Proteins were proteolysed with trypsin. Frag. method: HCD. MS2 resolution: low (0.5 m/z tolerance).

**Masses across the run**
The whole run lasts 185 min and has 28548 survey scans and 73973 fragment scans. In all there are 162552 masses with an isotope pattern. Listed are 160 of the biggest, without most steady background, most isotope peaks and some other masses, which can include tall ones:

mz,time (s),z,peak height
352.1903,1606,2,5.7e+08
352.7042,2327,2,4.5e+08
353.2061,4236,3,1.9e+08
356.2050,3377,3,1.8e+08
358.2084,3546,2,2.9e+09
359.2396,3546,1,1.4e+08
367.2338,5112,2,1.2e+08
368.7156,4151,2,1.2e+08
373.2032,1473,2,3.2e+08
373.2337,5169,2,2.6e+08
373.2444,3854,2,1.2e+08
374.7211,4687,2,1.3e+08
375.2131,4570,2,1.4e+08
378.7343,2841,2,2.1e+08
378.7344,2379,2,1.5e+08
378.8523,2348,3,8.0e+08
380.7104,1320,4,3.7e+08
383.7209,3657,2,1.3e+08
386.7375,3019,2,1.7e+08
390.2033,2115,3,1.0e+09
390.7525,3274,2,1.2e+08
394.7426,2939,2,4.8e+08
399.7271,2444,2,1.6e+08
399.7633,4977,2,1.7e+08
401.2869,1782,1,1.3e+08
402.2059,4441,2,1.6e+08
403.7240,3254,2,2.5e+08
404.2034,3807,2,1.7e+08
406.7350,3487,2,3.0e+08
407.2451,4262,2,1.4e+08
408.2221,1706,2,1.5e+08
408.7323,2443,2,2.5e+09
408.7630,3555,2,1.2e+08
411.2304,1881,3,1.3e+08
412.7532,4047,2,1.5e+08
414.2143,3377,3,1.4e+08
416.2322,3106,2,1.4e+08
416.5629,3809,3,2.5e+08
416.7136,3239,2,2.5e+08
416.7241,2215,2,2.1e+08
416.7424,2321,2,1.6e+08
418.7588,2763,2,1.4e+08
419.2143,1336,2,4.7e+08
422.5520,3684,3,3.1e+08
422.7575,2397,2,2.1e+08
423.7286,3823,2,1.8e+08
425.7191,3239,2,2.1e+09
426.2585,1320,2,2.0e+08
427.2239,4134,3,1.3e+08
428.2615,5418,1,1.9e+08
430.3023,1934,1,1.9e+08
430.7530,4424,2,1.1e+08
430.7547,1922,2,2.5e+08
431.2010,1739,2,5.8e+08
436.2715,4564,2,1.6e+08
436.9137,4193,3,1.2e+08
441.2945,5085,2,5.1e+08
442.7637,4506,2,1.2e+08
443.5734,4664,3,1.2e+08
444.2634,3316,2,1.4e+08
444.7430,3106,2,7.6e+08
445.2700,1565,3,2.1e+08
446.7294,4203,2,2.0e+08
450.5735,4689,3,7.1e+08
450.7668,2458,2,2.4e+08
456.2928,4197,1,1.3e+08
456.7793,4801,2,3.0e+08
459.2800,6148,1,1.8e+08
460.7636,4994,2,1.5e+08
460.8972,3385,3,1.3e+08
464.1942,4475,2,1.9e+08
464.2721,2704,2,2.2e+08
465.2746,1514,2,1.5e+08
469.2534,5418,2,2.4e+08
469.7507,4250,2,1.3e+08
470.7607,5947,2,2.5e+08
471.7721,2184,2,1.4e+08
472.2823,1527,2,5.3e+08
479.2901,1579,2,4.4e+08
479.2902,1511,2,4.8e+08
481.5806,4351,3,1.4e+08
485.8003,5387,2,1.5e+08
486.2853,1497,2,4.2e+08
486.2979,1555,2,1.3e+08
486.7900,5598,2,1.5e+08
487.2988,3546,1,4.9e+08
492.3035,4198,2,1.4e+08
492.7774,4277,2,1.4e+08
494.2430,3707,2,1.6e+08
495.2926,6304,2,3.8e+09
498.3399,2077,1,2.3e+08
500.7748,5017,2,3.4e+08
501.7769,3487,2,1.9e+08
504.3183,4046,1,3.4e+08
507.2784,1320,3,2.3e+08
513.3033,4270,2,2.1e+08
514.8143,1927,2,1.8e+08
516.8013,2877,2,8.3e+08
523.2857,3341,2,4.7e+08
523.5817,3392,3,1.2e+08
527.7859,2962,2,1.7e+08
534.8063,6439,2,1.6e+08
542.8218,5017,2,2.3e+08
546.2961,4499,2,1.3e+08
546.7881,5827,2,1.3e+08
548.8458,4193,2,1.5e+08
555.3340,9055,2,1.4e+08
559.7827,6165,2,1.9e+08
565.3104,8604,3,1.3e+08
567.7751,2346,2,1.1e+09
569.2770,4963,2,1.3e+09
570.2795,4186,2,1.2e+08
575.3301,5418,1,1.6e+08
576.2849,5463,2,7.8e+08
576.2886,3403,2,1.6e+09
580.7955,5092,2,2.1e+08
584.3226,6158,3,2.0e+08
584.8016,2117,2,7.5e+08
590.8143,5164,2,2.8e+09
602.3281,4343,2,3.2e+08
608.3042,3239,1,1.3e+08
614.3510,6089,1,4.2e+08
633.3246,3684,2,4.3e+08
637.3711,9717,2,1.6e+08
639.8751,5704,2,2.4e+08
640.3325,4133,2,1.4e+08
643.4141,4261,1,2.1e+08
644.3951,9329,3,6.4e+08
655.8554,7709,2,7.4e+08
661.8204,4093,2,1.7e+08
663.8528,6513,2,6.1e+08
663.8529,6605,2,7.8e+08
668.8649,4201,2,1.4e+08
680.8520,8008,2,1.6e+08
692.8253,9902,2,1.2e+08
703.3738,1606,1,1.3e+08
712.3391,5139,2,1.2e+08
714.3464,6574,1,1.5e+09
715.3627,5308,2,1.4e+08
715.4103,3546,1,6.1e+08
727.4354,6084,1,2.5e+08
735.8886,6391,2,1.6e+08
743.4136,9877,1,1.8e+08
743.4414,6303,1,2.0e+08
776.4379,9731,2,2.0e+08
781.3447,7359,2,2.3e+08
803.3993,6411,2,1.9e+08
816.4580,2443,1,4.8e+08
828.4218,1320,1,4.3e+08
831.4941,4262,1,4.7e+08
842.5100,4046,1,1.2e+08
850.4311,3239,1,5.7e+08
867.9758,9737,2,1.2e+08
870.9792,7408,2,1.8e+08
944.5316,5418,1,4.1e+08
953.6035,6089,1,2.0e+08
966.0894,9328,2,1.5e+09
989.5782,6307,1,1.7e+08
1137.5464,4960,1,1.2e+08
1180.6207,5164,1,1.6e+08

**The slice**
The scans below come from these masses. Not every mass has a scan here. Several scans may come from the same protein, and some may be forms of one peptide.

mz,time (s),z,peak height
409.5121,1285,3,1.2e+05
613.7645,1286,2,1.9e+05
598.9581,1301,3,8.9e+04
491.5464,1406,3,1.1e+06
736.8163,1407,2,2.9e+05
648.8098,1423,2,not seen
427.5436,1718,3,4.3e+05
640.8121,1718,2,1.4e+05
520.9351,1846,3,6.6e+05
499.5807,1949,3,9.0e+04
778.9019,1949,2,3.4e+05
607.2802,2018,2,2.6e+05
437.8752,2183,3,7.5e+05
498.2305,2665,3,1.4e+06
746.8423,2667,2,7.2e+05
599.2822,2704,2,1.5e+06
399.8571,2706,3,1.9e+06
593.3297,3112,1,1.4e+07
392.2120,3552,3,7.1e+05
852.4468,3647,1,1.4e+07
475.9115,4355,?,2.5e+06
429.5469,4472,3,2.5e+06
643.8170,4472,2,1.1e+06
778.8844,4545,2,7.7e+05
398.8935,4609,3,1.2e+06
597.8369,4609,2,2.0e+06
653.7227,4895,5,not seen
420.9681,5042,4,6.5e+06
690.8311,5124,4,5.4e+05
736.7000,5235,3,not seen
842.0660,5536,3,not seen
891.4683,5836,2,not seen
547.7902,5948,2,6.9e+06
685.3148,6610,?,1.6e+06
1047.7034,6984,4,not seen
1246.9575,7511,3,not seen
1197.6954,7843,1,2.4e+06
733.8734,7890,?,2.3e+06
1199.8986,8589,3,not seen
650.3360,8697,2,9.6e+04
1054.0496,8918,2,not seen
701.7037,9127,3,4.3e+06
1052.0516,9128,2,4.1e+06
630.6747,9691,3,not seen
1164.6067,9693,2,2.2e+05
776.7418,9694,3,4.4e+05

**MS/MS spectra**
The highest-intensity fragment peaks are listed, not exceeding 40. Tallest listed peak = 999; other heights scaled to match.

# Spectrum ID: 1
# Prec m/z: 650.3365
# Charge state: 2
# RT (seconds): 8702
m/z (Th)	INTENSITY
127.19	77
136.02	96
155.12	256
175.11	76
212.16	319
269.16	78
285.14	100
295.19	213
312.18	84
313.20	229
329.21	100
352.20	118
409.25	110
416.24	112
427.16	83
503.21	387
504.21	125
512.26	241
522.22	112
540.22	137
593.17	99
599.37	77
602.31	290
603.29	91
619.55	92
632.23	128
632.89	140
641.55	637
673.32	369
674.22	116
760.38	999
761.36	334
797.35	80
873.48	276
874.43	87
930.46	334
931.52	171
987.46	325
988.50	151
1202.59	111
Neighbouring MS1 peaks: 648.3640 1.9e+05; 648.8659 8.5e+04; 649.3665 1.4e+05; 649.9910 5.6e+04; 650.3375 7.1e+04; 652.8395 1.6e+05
Possible sequences:
#1 PGGTGGLSAVSSGPR (prob. 99%)
Labelled peaks: 175.11 is y1, 329.21 is y3, 416.24 is y4, 503.21 is y5, 602.31 is y6, 673.32 is y7, 760.38 is y8, 873.48 is y9, 930.46 is y10, 987.46 is y11, 1202.59 is y14, 155.12 is b2, 212.16 is b3, 313.20 is b4, 427.16 is b6, 540.22 is b7, 797.35 is b10, 312.18 is y3-NH3, 295.19 is b4-H2O, 352.20 is b5-H2O, 409.25 is b6-H2O, 522.22 is b7-H2O, 127.19 is a2, 285.14 is a4, 512.26 is a7, 599.37 is a8, 641.55 is prec-H2O++, 504.21 is y5 13C, 603.29 is y6 13C, 674.22 is y7 13C, 761.36 is y8 13C, 874.43 is y9 13C, 931.52 is y10 13C, 988.50 is y11 13C

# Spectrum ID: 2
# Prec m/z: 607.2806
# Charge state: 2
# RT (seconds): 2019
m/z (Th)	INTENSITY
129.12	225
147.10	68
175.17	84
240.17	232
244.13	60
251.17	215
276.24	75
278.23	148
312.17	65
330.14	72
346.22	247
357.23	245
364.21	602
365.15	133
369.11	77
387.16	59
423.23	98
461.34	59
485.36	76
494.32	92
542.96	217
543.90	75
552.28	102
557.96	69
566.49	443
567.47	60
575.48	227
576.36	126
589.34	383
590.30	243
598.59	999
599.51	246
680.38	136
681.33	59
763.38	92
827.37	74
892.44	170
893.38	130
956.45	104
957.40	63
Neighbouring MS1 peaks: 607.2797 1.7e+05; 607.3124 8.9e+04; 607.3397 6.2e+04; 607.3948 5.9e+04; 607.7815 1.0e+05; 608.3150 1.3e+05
Possible sequences:
#1 EKEM(+15.99)QEFTR (prob. 99%)
Labelled peaks: 175.17 is y1, 276.24 is y2, 423.23 is y3, 552.28 is y4, 680.38 is y5, 827.37 is y6, 956.45 is y7, 542.96 is y8++, 387.16 is b3, 240.17 is b2-H2O, 369.11 is b3-H2O, 763.38 is a6, 598.59 is prec-H2O++, 681.33 is y5 13C, 957.40 is y7 13C

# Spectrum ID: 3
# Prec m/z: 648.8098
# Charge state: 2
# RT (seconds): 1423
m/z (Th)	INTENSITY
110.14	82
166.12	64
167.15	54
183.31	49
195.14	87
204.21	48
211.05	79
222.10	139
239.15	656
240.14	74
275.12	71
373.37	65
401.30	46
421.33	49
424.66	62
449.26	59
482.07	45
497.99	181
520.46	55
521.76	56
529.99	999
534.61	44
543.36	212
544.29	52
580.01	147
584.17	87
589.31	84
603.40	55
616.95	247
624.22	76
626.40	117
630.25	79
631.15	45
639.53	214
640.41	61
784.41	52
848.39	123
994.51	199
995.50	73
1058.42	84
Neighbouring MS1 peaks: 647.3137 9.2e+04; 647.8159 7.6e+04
Possible sequences:
#1 THPLSHSSM(+15.99)QR (prob. 98%)
Labelled peaks: 624.22 is y5, 848.39 is y7, 1058.42 is y9, 529.99 is y9++, 239.15 is b2, 449.26 is b4, 994.51 is b9, 497.99 is b9++, 589.31 is y10-H2O++, 222.10 is b2-NH3, 211.05 is a2, 421.33 is a4, 639.53 is prec-H2O++, 110.14 is immonium H, 995.50 is b9 13C

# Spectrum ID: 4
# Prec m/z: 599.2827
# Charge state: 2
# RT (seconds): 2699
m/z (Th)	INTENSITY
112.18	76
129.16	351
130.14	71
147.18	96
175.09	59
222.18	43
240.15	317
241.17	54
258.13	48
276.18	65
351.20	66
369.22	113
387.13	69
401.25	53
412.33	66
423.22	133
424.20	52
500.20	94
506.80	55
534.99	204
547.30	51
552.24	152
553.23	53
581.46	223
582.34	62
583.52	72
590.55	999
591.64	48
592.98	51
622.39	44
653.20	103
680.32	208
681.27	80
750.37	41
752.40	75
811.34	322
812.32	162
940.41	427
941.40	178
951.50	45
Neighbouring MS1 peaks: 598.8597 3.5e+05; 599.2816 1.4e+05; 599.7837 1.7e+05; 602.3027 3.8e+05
Relative to scan 2, the neutral mass is about 16.00 Da lighter. The peaks in common include that scan's b3, y1, y2, y3, y4 and y5. Moved by the same mass, divided by the ion's charge: that scan's y6 to 811.34, y7 to 940.41, y8++ to 534.99.
Possible sequences:
#1 EKEMQEFTR (prob. 99%)
Labelled peaks: 175.09 is y1, 276.18 is y2, 423.22 is y3, 552.24 is y4, 680.32 is y5, 811.34 is y6, 940.41 is y7, 534.99 is y8++, 387.13 is b3, 240.15 is b2-H2O, 369.22 is b3-H2O, 500.20 is b4-H2O, 590.55 is prec-H2O++, 424.20 is y3 13C, 553.23 is y4 13C, 681.27 is y5 13C, 812.32 is y6 13C, 941.40 is y7 13C

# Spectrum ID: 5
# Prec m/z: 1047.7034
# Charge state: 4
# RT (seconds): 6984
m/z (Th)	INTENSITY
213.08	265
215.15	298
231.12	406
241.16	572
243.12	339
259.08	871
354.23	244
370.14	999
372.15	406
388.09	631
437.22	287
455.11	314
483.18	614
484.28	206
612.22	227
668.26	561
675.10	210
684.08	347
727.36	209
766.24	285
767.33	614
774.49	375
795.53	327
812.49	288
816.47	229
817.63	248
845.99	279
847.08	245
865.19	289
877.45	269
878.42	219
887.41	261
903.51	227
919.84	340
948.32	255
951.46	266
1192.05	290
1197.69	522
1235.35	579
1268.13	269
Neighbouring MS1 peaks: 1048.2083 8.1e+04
Possible sequences:
#1 EEELEETGNQHNDVEIEEAGEEEEKEIAIVHS(+79.97)DAEK (prob. 70%)
Labelled peaks: 766.24 is y6, 865.19 is y7, 812.49 is y21+++, 259.08 is b2, 388.09 is b3, 877.45 is b15++, 668.26 is y6-H3PO4, 767.33 is y7-H3PO4, 951.46 is y9-H3PO4, 370.14 is b3-H2O, 483.18 is b4-H2O, 231.12 is a2, 612.22 is b5-H2O or y5-NH3, 484.28 is b4-H2O 13C

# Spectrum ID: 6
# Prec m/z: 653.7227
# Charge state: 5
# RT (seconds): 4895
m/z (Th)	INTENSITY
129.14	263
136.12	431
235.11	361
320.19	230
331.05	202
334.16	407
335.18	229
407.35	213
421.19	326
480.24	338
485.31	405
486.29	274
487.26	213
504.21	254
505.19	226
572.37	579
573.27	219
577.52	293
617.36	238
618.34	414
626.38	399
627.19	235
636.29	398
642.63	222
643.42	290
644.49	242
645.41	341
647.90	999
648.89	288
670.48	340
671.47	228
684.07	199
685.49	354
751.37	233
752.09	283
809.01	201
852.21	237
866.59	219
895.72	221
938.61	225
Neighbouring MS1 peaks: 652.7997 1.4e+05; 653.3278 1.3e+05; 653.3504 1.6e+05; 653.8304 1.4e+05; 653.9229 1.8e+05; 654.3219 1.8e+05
Possible sequences:
#1 TQHLYQSNENSSSSSIC(+57.02)KDNADLLSPLKK (prob. 90%)
Labelled peaks: 485.31 is y4, 572.37 is y5, 685.49 is y6, 751.37 is y13++, 938.61 is y17++, 684.07 is y19+++, 480.24 is b4, 643.42 is b5, 129.14 is y1-H2O, 626.38 is y17+++ or b5-NH3, 136.12 is immonium Y, 573.27 is y5 13C

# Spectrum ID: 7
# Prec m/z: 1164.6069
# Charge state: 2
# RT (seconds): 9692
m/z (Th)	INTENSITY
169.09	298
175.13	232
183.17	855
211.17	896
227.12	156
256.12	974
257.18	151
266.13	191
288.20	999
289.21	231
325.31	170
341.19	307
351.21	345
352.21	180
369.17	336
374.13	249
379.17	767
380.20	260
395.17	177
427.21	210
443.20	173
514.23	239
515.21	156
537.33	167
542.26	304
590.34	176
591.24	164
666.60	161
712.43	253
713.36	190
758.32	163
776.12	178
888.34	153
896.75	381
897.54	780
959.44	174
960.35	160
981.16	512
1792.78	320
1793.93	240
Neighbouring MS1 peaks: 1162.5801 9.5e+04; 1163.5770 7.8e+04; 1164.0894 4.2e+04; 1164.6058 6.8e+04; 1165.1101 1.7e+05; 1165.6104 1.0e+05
Possible sequences:
#1 SAPLPAPLYSFPGASC(+57.02)PVLDLR (prob. 90%)
Labelled peaks: 175.13 is y1, 288.20 is y2, 712.43 is y6, 959.44 is y8, 666.60 is y12++, 896.75 is y16++, 256.12 is b3, 369.17 is b4, 537.33 is b6, 351.21 is b4-H2O, 341.19 is a4

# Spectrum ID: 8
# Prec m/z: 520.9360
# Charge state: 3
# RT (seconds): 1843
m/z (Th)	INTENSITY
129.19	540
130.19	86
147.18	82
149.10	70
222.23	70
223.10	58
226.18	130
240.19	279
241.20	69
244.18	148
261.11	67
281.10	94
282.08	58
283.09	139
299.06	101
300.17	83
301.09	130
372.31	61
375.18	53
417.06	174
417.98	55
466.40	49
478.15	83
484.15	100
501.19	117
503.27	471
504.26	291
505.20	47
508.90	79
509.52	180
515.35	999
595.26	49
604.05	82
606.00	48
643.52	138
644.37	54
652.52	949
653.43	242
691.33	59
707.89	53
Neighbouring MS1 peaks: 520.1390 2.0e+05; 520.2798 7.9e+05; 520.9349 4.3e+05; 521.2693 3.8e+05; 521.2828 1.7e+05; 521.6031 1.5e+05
Possible sequences:
#1 EKPKEEEW(+3.99)EKPK (prob. 85%)
Labelled peaks: 147.18 is y1, 244.18 is y2, 372.31 is y3, 501.19 is y4, 691.33 is y5, 604.05 is y9++, 652.52 is y10++, 478.15 is y11+++, 129.19 is y1-H2O, 226.18 is y2-H2O, 643.52 is y10-H2O++, 240.19 is b2-H2O, 515.35 is prec-H2O+++

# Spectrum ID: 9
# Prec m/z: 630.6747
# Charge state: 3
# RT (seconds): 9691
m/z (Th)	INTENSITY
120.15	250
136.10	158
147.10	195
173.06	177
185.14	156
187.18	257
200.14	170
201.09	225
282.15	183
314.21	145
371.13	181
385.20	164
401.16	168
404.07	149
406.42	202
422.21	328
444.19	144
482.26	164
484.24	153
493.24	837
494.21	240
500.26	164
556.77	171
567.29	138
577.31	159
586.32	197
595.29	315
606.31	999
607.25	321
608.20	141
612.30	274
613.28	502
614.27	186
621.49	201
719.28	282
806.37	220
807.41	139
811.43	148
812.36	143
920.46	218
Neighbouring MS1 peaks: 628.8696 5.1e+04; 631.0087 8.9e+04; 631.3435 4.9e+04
Possible sequences:
#1 VSIAELAQASNSLIAW(+3.99)GR (prob. 85%)
Labelled peaks: 422.21 is y3, 493.24 is y4, 606.31 is y5, 719.28 is y6, 806.37 is y7, 920.46 is y8, 187.18 is b2, 371.13 is b4, 500.26 is b5, 613.28 is b6, 586.32 is b12++, 282.15 is b3-H2O, 482.26 is b5-H2O, 577.31 is b12-H2O++, 494.21 is y4 13C, 607.25 is y5 13C, 614.27 is b6 13C, 807.41 is y7 13C

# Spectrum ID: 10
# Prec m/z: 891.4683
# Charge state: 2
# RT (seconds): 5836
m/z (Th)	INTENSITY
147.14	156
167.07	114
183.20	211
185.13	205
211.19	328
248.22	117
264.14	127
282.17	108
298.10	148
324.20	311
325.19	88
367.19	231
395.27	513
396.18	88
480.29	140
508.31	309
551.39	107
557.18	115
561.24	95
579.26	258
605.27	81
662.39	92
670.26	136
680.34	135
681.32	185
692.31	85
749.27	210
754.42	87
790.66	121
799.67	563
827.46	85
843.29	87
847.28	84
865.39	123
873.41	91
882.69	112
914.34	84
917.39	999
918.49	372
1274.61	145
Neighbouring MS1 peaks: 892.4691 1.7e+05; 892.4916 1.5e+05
Possible sequences:
#1 PSPLLATGQPAGSEDLTK (prob. 99%)
Labelled peaks: 147.14 is y1, 248.22 is y2, 605.27 is y5, 692.31 is y6, 749.27 is y7, 917.39 is y9, 1274.61 is y13, 799.67 is y16++, 843.29 is y17++, 185.13 is b2, 282.17 is b3, 395.27 is b4, 508.31 is b5, 579.26 is b6, 680.34 is b7, 865.39 is b9, 790.66 is y16-H2O++, 167.07 is b2-H2O, 264.14 is b3-H2O, 561.24 is b6-H2O, 662.39 is b7-H2O, 367.19 is a4, 480.29 is a5, 551.39 is a6, 882.69 is prec-H2O++, 396.18 is b4 13C, 918.49 is y9 13C

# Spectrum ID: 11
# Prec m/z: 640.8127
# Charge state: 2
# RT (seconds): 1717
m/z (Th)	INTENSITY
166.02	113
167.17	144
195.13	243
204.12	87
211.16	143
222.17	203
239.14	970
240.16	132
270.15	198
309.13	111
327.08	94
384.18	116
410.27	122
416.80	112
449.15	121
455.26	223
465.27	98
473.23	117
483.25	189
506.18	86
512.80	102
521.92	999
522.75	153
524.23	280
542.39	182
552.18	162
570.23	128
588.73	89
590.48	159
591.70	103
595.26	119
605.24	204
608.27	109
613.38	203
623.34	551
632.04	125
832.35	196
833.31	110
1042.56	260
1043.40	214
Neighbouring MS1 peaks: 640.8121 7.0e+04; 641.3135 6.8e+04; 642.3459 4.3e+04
Compared with scan 3, this peptide measures about 15.99 Da lighter. Recurring here: that scan's b2 and b4. Shifted by that mass, divided by the ion's charge: scan 3's y5 to 608.27, y7 to 832.35, y9 to 1042.56, y9++ to 521.92.
Possible sequences:
#1 THPLSHSSMQR (prob. 99%)
Labelled peaks: 608.27 is y5, 832.35 is y7, 416.80 is y7++, 473.23 is y8++, 1042.56 is y9, 521.92 is y9++, 590.48 is y10++, 239.14 is b2, 449.15 is b4, 211.16 is a2, 632.04 is prec-H2O++, 833.31 is y7 13C, 1043.40 is y9 13C

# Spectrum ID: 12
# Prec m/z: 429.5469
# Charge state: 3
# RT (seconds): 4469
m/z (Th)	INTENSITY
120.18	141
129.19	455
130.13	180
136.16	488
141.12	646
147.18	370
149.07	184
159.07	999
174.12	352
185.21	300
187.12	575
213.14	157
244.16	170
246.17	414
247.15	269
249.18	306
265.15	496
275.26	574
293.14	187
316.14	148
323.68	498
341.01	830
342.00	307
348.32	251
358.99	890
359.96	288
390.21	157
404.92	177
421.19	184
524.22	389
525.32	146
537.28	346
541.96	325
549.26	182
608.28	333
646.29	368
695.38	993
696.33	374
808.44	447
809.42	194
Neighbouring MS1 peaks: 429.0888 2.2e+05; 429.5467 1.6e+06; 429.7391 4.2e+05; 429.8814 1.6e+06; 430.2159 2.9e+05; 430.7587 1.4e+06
Possible sequences:
#1 GEEYLSAFDKK (prob. 99%)
Labelled peaks: 147.18 is y1, 275.26 is y2, 390.21 is y3, 537.28 is y4, 608.28 is y5, 695.38 is y6, 348.32 is y6++, 808.44 is y7, 404.92 is y7++, 187.12 is b2, 316.14 is b3, 159.07 is a2, 120.18 is immonium F, 136.16 is immonium Y, 696.33 is y6 13C, 809.42 is y7 13C

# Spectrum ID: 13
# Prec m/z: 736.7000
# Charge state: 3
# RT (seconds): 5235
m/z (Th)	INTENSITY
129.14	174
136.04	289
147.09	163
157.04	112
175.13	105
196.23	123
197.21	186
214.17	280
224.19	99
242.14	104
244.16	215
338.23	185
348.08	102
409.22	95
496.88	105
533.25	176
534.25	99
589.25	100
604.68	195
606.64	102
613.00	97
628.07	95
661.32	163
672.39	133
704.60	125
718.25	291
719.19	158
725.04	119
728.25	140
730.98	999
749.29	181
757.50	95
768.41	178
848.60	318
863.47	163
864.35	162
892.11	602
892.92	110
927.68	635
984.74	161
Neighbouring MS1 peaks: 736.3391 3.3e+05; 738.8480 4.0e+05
Possible sequences:
#1 QILASC(+57.02)TLLSEKDSESSSPR (prob. 99%)
Labelled peaks: 175.13 is y1, 533.25 is y5, 749.29 is y7, 496.88 is y9++, 604.68 is y11++, 661.32 is y12++, 718.25 is y13++, 768.41 is y14++, 848.60 is y15++, 892.11 is y16++, 927.68 is y17++, 242.14 is b2, 157.04 is y1-H2O, 338.23 is b3-NH3, 409.22 is b4-NH3, 214.17 is a2

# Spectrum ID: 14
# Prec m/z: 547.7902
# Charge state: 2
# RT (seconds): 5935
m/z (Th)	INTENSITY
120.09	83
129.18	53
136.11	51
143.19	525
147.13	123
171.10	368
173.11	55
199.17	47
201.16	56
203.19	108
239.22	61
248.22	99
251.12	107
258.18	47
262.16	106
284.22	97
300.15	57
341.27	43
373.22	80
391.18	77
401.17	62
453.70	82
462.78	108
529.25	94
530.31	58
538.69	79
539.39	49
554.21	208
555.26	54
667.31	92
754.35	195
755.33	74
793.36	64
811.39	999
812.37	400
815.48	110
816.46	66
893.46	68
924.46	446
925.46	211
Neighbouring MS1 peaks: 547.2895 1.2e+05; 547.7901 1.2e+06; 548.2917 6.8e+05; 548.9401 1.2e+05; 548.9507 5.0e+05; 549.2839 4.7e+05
Possible sequences:
#1 GLLGSIYEDK (prob. 99%)
Labelled peaks: 147.13 is y1, 262.16 is y2, 391.18 is y3, 554.21 is y4, 667.31 is y5, 754.35 is y6, 811.39 is y7, 924.46 is y8, 462.78 is y8++, 171.10 is b2, 284.22 is b3, 341.27 is b4, 129.18 is y1-H2O, 373.22 is y3-H2O, 793.36 is y7-H2O, 453.70 is y8-H2O++, 815.48 is b8-H2O, 143.19 is a2, 538.69 is prec-H2O++, 136.11 is immonium Y, 555.26 is y4 13C, 755.33 is y6 13C, 812.37 is y7 13C, 816.46 is b8-H2O 13C, 925.46 is y8 13C

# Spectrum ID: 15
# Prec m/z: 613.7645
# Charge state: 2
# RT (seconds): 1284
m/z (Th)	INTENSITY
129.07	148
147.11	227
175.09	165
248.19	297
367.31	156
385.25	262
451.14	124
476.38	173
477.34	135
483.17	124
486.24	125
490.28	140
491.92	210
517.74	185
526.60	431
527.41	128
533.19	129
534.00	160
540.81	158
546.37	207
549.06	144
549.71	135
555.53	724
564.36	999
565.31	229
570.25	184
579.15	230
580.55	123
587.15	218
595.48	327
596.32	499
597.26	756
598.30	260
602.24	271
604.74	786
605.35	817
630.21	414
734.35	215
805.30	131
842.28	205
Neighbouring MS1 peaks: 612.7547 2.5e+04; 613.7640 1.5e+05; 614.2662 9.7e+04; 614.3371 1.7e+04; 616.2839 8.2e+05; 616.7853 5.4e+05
Possible sequences:
#1 SSSC(+57.02)AHPDHTK (prob. 99%)
Labelled peaks: 248.19 is y2, 385.25 is y3, 597.26 is y5, 734.35 is y6, 805.30 is y7, 526.60 is y9++, 570.25 is y10++, 175.09 is b2, 630.21 is b6, 842.28 is b8, 540.81 is b10++, 129.07 is y1-H2O, 602.24 is a6, 147.11 is y1 or a2, 483.17 is y4-NH3 or y8++, 604.74 is prec-H2O++, 598.30 is y5 13C

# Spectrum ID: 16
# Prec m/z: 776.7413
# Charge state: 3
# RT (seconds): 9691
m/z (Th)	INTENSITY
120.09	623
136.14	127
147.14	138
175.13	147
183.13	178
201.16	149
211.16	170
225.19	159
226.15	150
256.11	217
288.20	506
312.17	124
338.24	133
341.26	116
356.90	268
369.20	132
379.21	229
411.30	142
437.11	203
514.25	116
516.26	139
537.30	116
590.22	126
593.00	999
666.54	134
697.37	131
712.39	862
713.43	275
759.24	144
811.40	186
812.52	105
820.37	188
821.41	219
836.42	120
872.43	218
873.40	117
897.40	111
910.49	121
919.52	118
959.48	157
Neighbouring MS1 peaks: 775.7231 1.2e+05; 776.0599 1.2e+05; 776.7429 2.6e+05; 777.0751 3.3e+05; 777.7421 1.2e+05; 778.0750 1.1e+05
Same neutral mass as scan 7, in a different charge state and at about the same time. Shared peaks include that scan's b3, b4, b6, y1, y2, y6, y8 and y12++.
Possible sequences:
#1 SAPLPAPLYSFPGASC(+57.02)PVLDLR (prob. 99%)
Labelled peaks: 175.13 is y1, 288.20 is y2, 516.26 is y4, 712.39 is y6, 356.90 is y6++, 872.43 is y7, 959.48 is y8, 593.00 is y11++, 666.54 is y12++, 256.11 is b3, 369.20 is b4, 537.30 is b6, 910.49 is b9, 120.09 is immonium F, 136.14 is immonium Y, 713.43 is y6 13C, 873.40 is y7 13C

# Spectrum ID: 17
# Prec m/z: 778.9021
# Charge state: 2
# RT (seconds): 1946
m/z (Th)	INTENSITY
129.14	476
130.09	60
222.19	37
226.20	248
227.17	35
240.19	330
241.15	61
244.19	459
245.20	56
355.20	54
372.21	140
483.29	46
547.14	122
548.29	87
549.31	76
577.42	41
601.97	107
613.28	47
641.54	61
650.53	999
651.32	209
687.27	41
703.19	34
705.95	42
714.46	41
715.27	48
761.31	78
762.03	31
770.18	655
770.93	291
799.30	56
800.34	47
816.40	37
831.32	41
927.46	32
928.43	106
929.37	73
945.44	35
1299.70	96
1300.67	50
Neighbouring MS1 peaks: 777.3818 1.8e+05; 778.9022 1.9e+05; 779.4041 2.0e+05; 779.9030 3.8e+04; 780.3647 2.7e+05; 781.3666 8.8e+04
Compared with scan 8, this peptide measures about 4.00 Da lighter. Shared peaks include that scan's y2 and y3. Moved by the same mass, divided by the ion's charge: that scan's y5 to 687.27, y9++ to 601.97, y10++ to 650.53.
Possible sequences:
#1 EKPKEEEWEKPK (prob. 99%)
Labelled peaks: 244.19 is y2, 372.21 is y3, 687.27 is y5, 816.40 is y6, 945.44 is y7, 601.97 is y9++, 1299.70 is y10, 650.53 is y10++, 714.46 is y11++, 129.14 is y1-H2O, 226.20 is y2-H2O, 799.30 is y6-NH3, 927.46 is y7-H2O, 928.43 is y7-NH3, 641.54 is y10-H2O++, 240.19 is b2-H2O, 770.18 is prec-H2O++, 929.37 is y7-NH3 13C, 1300.67 is y10 13C

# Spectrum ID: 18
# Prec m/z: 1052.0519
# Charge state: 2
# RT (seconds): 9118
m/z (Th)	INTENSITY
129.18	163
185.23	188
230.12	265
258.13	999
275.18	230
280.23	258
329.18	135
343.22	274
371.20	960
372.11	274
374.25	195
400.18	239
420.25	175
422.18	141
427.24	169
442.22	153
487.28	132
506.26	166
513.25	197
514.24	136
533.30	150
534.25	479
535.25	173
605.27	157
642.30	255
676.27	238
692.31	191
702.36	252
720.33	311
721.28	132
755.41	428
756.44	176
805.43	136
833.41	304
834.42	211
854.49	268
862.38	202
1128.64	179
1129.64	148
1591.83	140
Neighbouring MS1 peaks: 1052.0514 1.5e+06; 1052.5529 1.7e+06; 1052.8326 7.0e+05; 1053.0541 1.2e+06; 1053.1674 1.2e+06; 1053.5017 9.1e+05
Possible sequences:
#1 AAPC(+57.02)IYWLPLTDSQIVQK (prob. 99%)
Labelled peaks: 275.18 is y2, 374.25 is y3, 487.28 is y4, 702.36 is y6, 1128.64 is y10, 400.18 is b4, 513.25 is b5, 676.27 is b6, 862.38 is b7, 129.18 is y1-H2O, 258.13 is y2-NH3, 1129.64 is y10 13C

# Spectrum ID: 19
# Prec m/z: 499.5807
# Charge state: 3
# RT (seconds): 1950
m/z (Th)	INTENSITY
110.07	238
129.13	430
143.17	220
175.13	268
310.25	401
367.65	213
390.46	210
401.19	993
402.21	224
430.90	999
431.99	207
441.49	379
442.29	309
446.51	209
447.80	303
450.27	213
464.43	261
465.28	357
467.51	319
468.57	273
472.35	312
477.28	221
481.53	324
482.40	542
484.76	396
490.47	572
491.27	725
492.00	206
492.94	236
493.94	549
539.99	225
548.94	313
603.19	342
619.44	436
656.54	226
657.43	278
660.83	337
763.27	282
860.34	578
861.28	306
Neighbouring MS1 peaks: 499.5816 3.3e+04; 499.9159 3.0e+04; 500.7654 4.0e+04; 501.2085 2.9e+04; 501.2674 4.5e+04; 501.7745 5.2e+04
Possible sequences:
#1 GKRPPTPC(+57.02)SDPER (prob. 99%)
Labelled peaks: 175.13 is y1, 401.19 is y3, 603.19 is y5, 763.27 is y6, 860.34 is y7, 430.90 is y7++, 481.53 is y8++, 656.54 is y11++, 367.65 is b7++, 447.80 is b8++, 491.27 is b9++, 548.94 is b10++, 539.99 is b10-H2O++, 493.94 is prec-H2O+++, 402.21 is y3 13C, 861.28 is y7 13C

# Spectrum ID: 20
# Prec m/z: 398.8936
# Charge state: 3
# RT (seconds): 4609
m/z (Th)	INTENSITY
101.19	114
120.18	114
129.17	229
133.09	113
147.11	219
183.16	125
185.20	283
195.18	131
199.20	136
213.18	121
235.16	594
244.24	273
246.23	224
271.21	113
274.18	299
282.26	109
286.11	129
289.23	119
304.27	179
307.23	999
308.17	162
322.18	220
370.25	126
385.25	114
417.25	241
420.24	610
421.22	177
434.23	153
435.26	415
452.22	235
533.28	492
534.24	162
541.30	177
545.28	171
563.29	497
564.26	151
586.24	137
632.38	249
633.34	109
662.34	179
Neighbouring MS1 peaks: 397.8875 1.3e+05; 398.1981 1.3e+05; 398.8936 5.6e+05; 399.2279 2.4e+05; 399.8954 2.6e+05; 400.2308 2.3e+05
Possible sequences:
#1 HPSLQVLIC(+57.02)K (prob. 99%)
Labelled peaks: 147.11 is y1, 307.23 is y2, 420.24 is y3, 533.28 is y4, 632.38 is y5, 235.16 is b2, 322.18 is b3, 435.26 is b4, 563.29 is b5, 282.26 is b5++, 662.34 is b6, 417.25 is b4-H2O, 545.28 is b5-H2O, 421.22 is y3 13C, 534.24 is y4 13C, 564.26 is b5 13C, 633.34 is y5 13C

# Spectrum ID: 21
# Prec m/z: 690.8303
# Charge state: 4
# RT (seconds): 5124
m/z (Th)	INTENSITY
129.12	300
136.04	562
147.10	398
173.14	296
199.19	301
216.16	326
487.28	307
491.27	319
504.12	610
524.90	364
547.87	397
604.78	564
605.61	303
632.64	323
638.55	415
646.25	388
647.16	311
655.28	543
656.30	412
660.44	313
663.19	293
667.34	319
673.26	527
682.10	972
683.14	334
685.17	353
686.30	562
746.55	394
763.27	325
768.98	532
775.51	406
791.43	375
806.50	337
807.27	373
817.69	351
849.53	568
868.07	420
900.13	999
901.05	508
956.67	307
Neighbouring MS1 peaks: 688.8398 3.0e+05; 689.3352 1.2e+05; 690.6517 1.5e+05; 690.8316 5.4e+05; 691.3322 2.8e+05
Possible sequences:
#1 QTIINDYITSQQM(+15.99)HHNAATAMAQR picked at isotope +1 (prob. 15%)
#2 QTIINDYITSQQMHHNAATAM(+15.99)AQR picked at isotope +1 (prob. 10%)
Labelled peaks, taking the likeliest candidate: 849.53 is y15++, 900.13 is y16++, 956.67 is y17++, 768.98 is y20+++, 685.17 is b6, 487.28 is y4-H2O, 686.30 is prec-H2O++++, 136.04 is immonium Y

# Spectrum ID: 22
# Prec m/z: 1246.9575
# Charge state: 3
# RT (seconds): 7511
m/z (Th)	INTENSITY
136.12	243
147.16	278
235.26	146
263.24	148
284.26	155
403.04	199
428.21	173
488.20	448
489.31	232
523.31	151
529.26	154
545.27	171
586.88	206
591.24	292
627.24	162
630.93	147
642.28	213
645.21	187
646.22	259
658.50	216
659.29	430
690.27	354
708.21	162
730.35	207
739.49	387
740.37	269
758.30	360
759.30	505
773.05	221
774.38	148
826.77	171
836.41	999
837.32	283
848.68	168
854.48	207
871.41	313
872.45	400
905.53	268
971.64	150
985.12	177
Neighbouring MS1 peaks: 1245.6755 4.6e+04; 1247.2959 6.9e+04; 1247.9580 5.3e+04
Possible sequences:
#1 YVSATSVTSTSVTTAIAEPVSAAPC(+57.02)LHEAPPPPVDSK picked at isotope +1 (prob. 90%)
Labelled peaks: 147.16 is y1, 545.27 is y5, 642.28 is y6, 739.49 is y7, 836.41 is y8, 985.12 is y19++, 263.24 is b2, 708.21 is b7, 591.24 is b6-H2O, 690.27 is b7-H2O, 235.26 is a2, 136.12 is immonium Y, 837.32 is y8 13C

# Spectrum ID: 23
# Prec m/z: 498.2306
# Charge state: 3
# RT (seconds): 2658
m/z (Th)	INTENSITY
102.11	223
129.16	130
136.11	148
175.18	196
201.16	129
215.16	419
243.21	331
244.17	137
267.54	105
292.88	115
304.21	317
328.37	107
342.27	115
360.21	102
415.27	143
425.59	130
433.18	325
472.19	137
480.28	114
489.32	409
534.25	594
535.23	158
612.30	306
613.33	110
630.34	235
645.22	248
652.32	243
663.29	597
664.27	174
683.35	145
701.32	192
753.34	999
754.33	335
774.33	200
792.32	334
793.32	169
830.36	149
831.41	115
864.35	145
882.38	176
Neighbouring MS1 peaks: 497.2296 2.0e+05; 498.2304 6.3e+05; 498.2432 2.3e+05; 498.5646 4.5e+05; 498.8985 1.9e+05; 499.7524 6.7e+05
Possible sequences:
#1 DKIDGTAEETEER (prob. 99%)
Labelled peaks: 175.18 is y1, 304.21 is y2, 433.18 is y3, 534.25 is y4, 663.29 is y5, 792.32 is y6, 472.19 is b4, 630.34 is b6, 701.32 is b7, 830.36 is b8, 480.28 is b9++, 645.22 is y5-H2O, 774.33 is y6-H2O, 612.30 is b6-H2O, 683.35 is b7-H2O, 342.27 is b7-H2O++, 535.23 is y4 13C, 613.33 is b6-H2O 13C, 664.27 is y5 13C, 793.32 is y6 13C

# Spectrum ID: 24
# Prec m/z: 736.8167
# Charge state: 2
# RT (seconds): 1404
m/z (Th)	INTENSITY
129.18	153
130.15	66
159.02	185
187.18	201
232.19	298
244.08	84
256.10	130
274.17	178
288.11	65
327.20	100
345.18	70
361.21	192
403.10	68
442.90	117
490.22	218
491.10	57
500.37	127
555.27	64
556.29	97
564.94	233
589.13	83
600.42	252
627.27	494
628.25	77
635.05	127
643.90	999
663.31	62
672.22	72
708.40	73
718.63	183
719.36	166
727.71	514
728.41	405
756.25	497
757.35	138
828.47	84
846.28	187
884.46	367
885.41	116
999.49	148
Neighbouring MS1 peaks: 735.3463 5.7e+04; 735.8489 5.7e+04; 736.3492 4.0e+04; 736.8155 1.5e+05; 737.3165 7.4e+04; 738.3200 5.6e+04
Possible sequences:
#1 GESAEDKEHEEGR (prob. 99%)
Labelled peaks: 232.19 is y2, 361.21 is y3, 490.22 is y4, 627.27 is y5, 756.25 is y6, 884.46 is y7, 442.90 is y7++, 999.49 is y8, 500.37 is y8++, 564.94 is y9++, 600.42 is y10++, 643.90 is y11++, 708.40 is y12++, 187.18 is b2, 274.17 is b3, 345.18 is b4, 589.13 is b6, 846.28 is b8, 635.05 is y11-H2O++, 256.10 is b3-H2O, 327.20 is b4-H2O, 159.02 is a2, 727.71 is prec-H2O++, 491.10 is y4 13C, 628.25 is y5 13C, 757.35 is y6 13C, 885.41 is y7 13C

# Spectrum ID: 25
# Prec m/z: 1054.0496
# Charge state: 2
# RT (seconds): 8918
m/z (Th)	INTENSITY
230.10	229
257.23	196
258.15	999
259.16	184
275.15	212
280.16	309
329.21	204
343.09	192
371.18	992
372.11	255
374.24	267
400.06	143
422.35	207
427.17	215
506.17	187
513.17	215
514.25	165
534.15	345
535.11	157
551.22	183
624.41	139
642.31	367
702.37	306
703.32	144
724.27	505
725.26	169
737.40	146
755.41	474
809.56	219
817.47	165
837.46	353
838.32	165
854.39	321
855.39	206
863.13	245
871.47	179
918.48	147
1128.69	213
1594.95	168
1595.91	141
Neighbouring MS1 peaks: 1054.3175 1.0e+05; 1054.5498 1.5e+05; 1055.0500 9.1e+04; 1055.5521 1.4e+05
Possible sequences:
#1 AAPC(+57.02)IYW(+3.99)LPLTDSQIVQK (prob. 40%)
Labelled peaks: 275.15 is y2, 374.24 is y3, 702.37 is y6, 817.47 is y7, 918.48 is y8, 1128.69 is y10, 1594.95 is y13, 854.39 is y14++, 400.06 is b4, 513.17 is b5, 257.23 is y2-H2O, 258.15 is y2-NH3, 703.32 is y6 13C, 1595.91 is y13 13C

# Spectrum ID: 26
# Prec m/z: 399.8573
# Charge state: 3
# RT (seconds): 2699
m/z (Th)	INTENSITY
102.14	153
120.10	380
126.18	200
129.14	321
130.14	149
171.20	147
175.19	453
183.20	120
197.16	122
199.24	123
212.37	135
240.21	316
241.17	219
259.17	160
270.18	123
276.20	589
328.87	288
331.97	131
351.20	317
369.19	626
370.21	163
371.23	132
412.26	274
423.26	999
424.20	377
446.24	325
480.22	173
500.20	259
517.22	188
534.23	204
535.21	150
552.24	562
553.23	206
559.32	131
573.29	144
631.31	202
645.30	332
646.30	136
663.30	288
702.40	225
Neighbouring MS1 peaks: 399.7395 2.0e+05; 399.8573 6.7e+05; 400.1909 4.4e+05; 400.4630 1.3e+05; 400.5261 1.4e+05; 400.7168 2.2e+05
Same neutral mass as scan 4, in a different charge state and at about the same time. The peaks in common include scan 4's y1, y2, y3 and y4.
Possible sequences:
#1 EKEMQEFTR (prob. 99%)
Labelled peaks: 175.19 is y1, 276.20 is y2, 423.26 is y3, 212.37 is y3++, 552.24 is y4, 259.17 is y2-NH3, 240.21 is b2-H2O, 369.19 is b3-H2O, 500.20 is b4-H2O, 102.14 is a1, 120.10 is immonium F, 424.20 is y3 13C, 553.23 is y4 13C

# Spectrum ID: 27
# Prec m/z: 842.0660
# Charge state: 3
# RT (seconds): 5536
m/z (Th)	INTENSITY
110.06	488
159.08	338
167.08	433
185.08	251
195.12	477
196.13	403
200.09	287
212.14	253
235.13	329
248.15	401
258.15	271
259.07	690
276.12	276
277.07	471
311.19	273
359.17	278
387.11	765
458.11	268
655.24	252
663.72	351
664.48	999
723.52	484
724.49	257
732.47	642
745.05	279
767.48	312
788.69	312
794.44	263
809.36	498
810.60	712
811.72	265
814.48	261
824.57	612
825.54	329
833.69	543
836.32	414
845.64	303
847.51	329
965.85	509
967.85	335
Possible sequences:
#1 EM(+15.99)QADDELLHPLGPDDKNIETK (prob. 90%)
Labelled peaks: 248.15 is y2, 732.47 is y6, 847.51 is y7, 663.72 is y12++, 788.69 is y14++, 845.64 is y15++, 967.85 is y17++, 277.07 is b2, 359.17 is y3-H2O, 259.07 is b2-H2O, 387.11 is b3-H2O, 458.11 is b4-H2O, 655.24 is y12-H2O++ or y12-NH3++, 836.32 is prec-H2O+++, 110.06 is immonium H

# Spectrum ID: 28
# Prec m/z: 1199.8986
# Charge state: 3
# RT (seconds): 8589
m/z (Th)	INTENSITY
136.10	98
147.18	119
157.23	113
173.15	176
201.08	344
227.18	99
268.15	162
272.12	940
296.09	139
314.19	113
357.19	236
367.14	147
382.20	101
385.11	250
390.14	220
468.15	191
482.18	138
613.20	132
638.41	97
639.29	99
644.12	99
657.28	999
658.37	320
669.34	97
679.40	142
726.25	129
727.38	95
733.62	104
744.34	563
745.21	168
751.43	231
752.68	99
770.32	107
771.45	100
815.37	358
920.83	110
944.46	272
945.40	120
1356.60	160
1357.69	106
Possible sequences:
#1 SIAIPLGVTTSDTSYSDMAAGSDPESVEASPAVNEK picked at isotope +1 (prob. 90%)
Labelled peaks: 147.18 is y1, 390.14 is y3, 657.28 is y6, 744.34 is y7, 815.37 is y8, 944.46 is y9, 1356.60 is y13, 201.08 is b2, 272.12 is b3, 385.11 is b4, 482.18 is b5, 751.43 is b8, 920.83 is b18++, 639.29 is y6-H2O, 726.25 is y7-H2O, 367.14 is b4-H2O, 173.15 is a2, 357.19 is a4, 136.10 is immonium Y, 658.37 is y6 13C, 745.21 is y7 13C, 945.40 is y9 13C, 1357.69 is y13 13C

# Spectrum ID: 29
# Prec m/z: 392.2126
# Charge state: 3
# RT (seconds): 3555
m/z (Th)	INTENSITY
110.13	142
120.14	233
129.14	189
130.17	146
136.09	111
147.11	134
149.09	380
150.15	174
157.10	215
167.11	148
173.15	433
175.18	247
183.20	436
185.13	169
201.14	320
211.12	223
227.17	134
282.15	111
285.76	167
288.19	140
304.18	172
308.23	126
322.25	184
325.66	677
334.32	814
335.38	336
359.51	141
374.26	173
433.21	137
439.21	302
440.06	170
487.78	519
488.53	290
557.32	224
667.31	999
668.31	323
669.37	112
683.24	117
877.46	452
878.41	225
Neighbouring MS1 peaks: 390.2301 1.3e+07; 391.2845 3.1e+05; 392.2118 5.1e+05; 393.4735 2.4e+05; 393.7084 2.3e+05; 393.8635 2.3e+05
Possible sequences:
#1 LSPPLPHEER (prob. 99%)
Labelled peaks: 175.18 is y1, 304.18 is y2, 433.21 is y3, 285.76 is y4++, 667.31 is y5, 334.32 is y5++, 877.46 is y7, 439.21 is y7++, 487.78 is y8++, 201.14 is b2, 157.10 is y1-H2O, 183.20 is b2-H2O, 173.15 is a2, 110.13 is immonium H, 668.31 is y5 13C, 878.41 is y7 13C

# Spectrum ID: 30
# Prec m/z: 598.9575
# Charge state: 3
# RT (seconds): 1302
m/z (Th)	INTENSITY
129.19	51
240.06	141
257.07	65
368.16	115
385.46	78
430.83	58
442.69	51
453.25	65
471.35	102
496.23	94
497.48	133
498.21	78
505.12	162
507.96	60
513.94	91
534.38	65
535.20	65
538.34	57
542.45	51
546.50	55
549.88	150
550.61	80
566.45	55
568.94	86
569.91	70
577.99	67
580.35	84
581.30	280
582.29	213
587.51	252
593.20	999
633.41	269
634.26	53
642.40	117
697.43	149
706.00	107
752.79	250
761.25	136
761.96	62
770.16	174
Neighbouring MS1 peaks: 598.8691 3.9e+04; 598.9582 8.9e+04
Possible sequences:
#1 QQQQQQQQHSENKR (prob. 99%)
Labelled peaks: 546.50 is y4, 633.41 is y5, 577.99 is y9++, 706.00 is y11++, 471.35 is y11+++, 770.16 is y12++, 257.07 is b2, 568.94 is y9-H2O++, 240.06 is b2-NH3, 368.16 is b3-NH3, 496.23 is b4-NH3, 513.94 is y8++ or y12+++, 593.20 is prec-H2O+++, 634.26 is y5 13C

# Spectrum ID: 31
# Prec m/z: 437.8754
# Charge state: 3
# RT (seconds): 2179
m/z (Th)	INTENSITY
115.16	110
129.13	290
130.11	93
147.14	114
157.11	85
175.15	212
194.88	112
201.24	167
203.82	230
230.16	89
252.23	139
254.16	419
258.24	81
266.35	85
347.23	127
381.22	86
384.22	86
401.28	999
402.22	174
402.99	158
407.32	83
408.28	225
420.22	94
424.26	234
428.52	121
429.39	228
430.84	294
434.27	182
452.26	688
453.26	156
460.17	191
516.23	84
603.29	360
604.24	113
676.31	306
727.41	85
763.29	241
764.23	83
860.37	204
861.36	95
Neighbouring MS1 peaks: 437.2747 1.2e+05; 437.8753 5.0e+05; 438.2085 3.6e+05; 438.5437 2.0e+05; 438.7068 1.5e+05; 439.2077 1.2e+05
Relative to scan 19, this peptide measures about 185.12 Da lighter. Shared peaks include that scan's y1, y3, y5, y6, y7 and y7++.
Possible sequences:
#1 RPPTPC(+57.02)SDPER (prob. 99%)
Labelled peaks: 175.15 is y1, 401.28 is y3, 201.24 is y3++, 516.23 is y4, 603.29 is y5, 763.29 is y6, 860.37 is y7, 430.84 is y7++, 254.16 is b2, 452.26 is b4, 157.11 is y1-H2O, 384.22 is y3-NH3, 434.27 is b4-H2O, 266.35 is b5-H2O++, 129.13 is a1, 424.26 is a4, 402.22 is y3 13C, 453.26 is b4 13C, 604.24 is y5 13C, 764.23 is y6 13C, 861.36 is y7 13C

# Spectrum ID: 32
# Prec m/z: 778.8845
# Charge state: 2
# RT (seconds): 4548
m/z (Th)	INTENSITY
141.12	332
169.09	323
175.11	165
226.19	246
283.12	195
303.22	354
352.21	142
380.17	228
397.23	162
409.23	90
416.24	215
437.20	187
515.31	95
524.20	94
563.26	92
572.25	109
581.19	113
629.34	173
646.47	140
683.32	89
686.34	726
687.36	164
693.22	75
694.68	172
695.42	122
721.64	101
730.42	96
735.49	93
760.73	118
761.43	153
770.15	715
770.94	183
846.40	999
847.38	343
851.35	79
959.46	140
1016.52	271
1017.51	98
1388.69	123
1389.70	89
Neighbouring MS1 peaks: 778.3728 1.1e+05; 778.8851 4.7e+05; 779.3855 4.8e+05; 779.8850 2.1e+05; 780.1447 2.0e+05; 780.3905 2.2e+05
Possible sequences:
#1 PAGGNGSGLC(+57.02)GGGVLGAR (prob. 99%)
Labelled peaks: 175.11 is y1, 303.22 is y3, 416.24 is y4, 515.31 is y5, 572.25 is y6, 629.34 is y7, 686.34 is y8, 846.40 is y9, 959.46 is y10, 1016.52 is y11, 1388.69 is y16, 694.68 is y16++, 730.42 is y17++, 169.09 is b2, 226.19 is b3, 283.12 is b4, 397.23 is b5, 380.17 is b5-NH3, 437.20 is b6-NH3, 524.20 is b7-NH3, 581.19 is b8-NH3, 693.22 is b9-H2O, 141.12 is a2, 683.32 is a9, 770.15 is prec-H2O++, 687.36 is y8 13C, 847.38 is y9 13C, 1017.51 is y11 13C, 1389.70 is y16 13C

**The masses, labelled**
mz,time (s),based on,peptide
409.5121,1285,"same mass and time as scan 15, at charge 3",SSSC(+57.02)AHPDHTK
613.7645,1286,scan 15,SSSC(+57.02)AHPDHTK
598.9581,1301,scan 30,QQQQQQQQHSENKR
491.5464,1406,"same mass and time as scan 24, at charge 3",GESAEDKEHEEGR
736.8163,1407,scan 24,GESAEDKEHEEGR
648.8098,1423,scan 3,THPLSHSSM(+15.99)QR
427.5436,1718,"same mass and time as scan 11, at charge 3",THPLSHSSMQR
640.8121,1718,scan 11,THPLSHSSMQR
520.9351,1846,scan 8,EKPKEEEW(+3.99)EKPK
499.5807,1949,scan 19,GKRPPTPC(+57.02)SDPER
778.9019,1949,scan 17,EKPKEEEWEKPK
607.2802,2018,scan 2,EKEM(+15.99)QEFTR
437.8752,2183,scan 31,RPPTPC(+57.02)SDPER
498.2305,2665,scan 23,DKIDGTAEETEER
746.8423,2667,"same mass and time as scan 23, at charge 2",DKIDGTAEETEER
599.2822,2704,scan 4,EKEMQEFTR
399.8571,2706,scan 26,EKEMQEFTR
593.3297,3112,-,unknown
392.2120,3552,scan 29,LSPPLPHEER
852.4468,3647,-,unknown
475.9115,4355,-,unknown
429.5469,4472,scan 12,GEEYLSAFDKK
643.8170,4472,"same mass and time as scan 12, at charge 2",GEEYLSAFDKK
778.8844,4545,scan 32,PAGGNGSGLC(+57.02)GGGVLGAR
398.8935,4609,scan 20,HPSLQVLIC(+57.02)K
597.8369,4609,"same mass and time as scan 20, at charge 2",HPSLQVLIC(+57.02)K
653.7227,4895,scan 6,TQHLYQSNENSSSSSIC(+57.02)KDNADLLSPLKK
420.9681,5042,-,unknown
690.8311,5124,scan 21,QTIINDYITSQQM(+15.99)HHNAATAMAQR picked at isotope +1 (only a guess)
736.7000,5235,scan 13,QILASC(+57.02)TLLSEKDSESSSPR
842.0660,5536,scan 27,EM(+15.99)QADDELLHPLGPDDKNIETK
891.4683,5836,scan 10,PSPLLATGQPAGSEDLTK
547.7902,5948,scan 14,GLLGSIYEDK
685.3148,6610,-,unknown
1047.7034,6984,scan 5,EEELEETGNQHNDVEIEEAGEEEEKEIAIVHS(+79.97)DAEK (uncertain)
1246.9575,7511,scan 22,YVSATSVTSTSVTTAIAEPVSAAPC(+57.02)LHEAPPPPVDSK picked at isotope +1
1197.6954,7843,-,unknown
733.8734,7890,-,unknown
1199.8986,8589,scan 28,SIAIPLGVTTSDTSYSDMAAGSDPESVEASPAVNEK picked at isotope +1
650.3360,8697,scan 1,PGGTGGLSAVSSGPR
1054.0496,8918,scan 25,AAPC(+57.02)IYW(+3.99)LPLTDSQIVQK (only a guess)
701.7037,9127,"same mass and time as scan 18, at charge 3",AAPC(+57.02)IYWLPLTDSQIVQK
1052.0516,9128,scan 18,AAPC(+57.02)IYWLPLTDSQIVQK
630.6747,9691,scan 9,VSIAELAQASNSLIAW(+3.99)GR
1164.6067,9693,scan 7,SAPLPAPLYSFPGASC(+57.02)PVLDLR
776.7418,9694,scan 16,SAPLPAPLYSFPGASC(+57.02)PVLDLR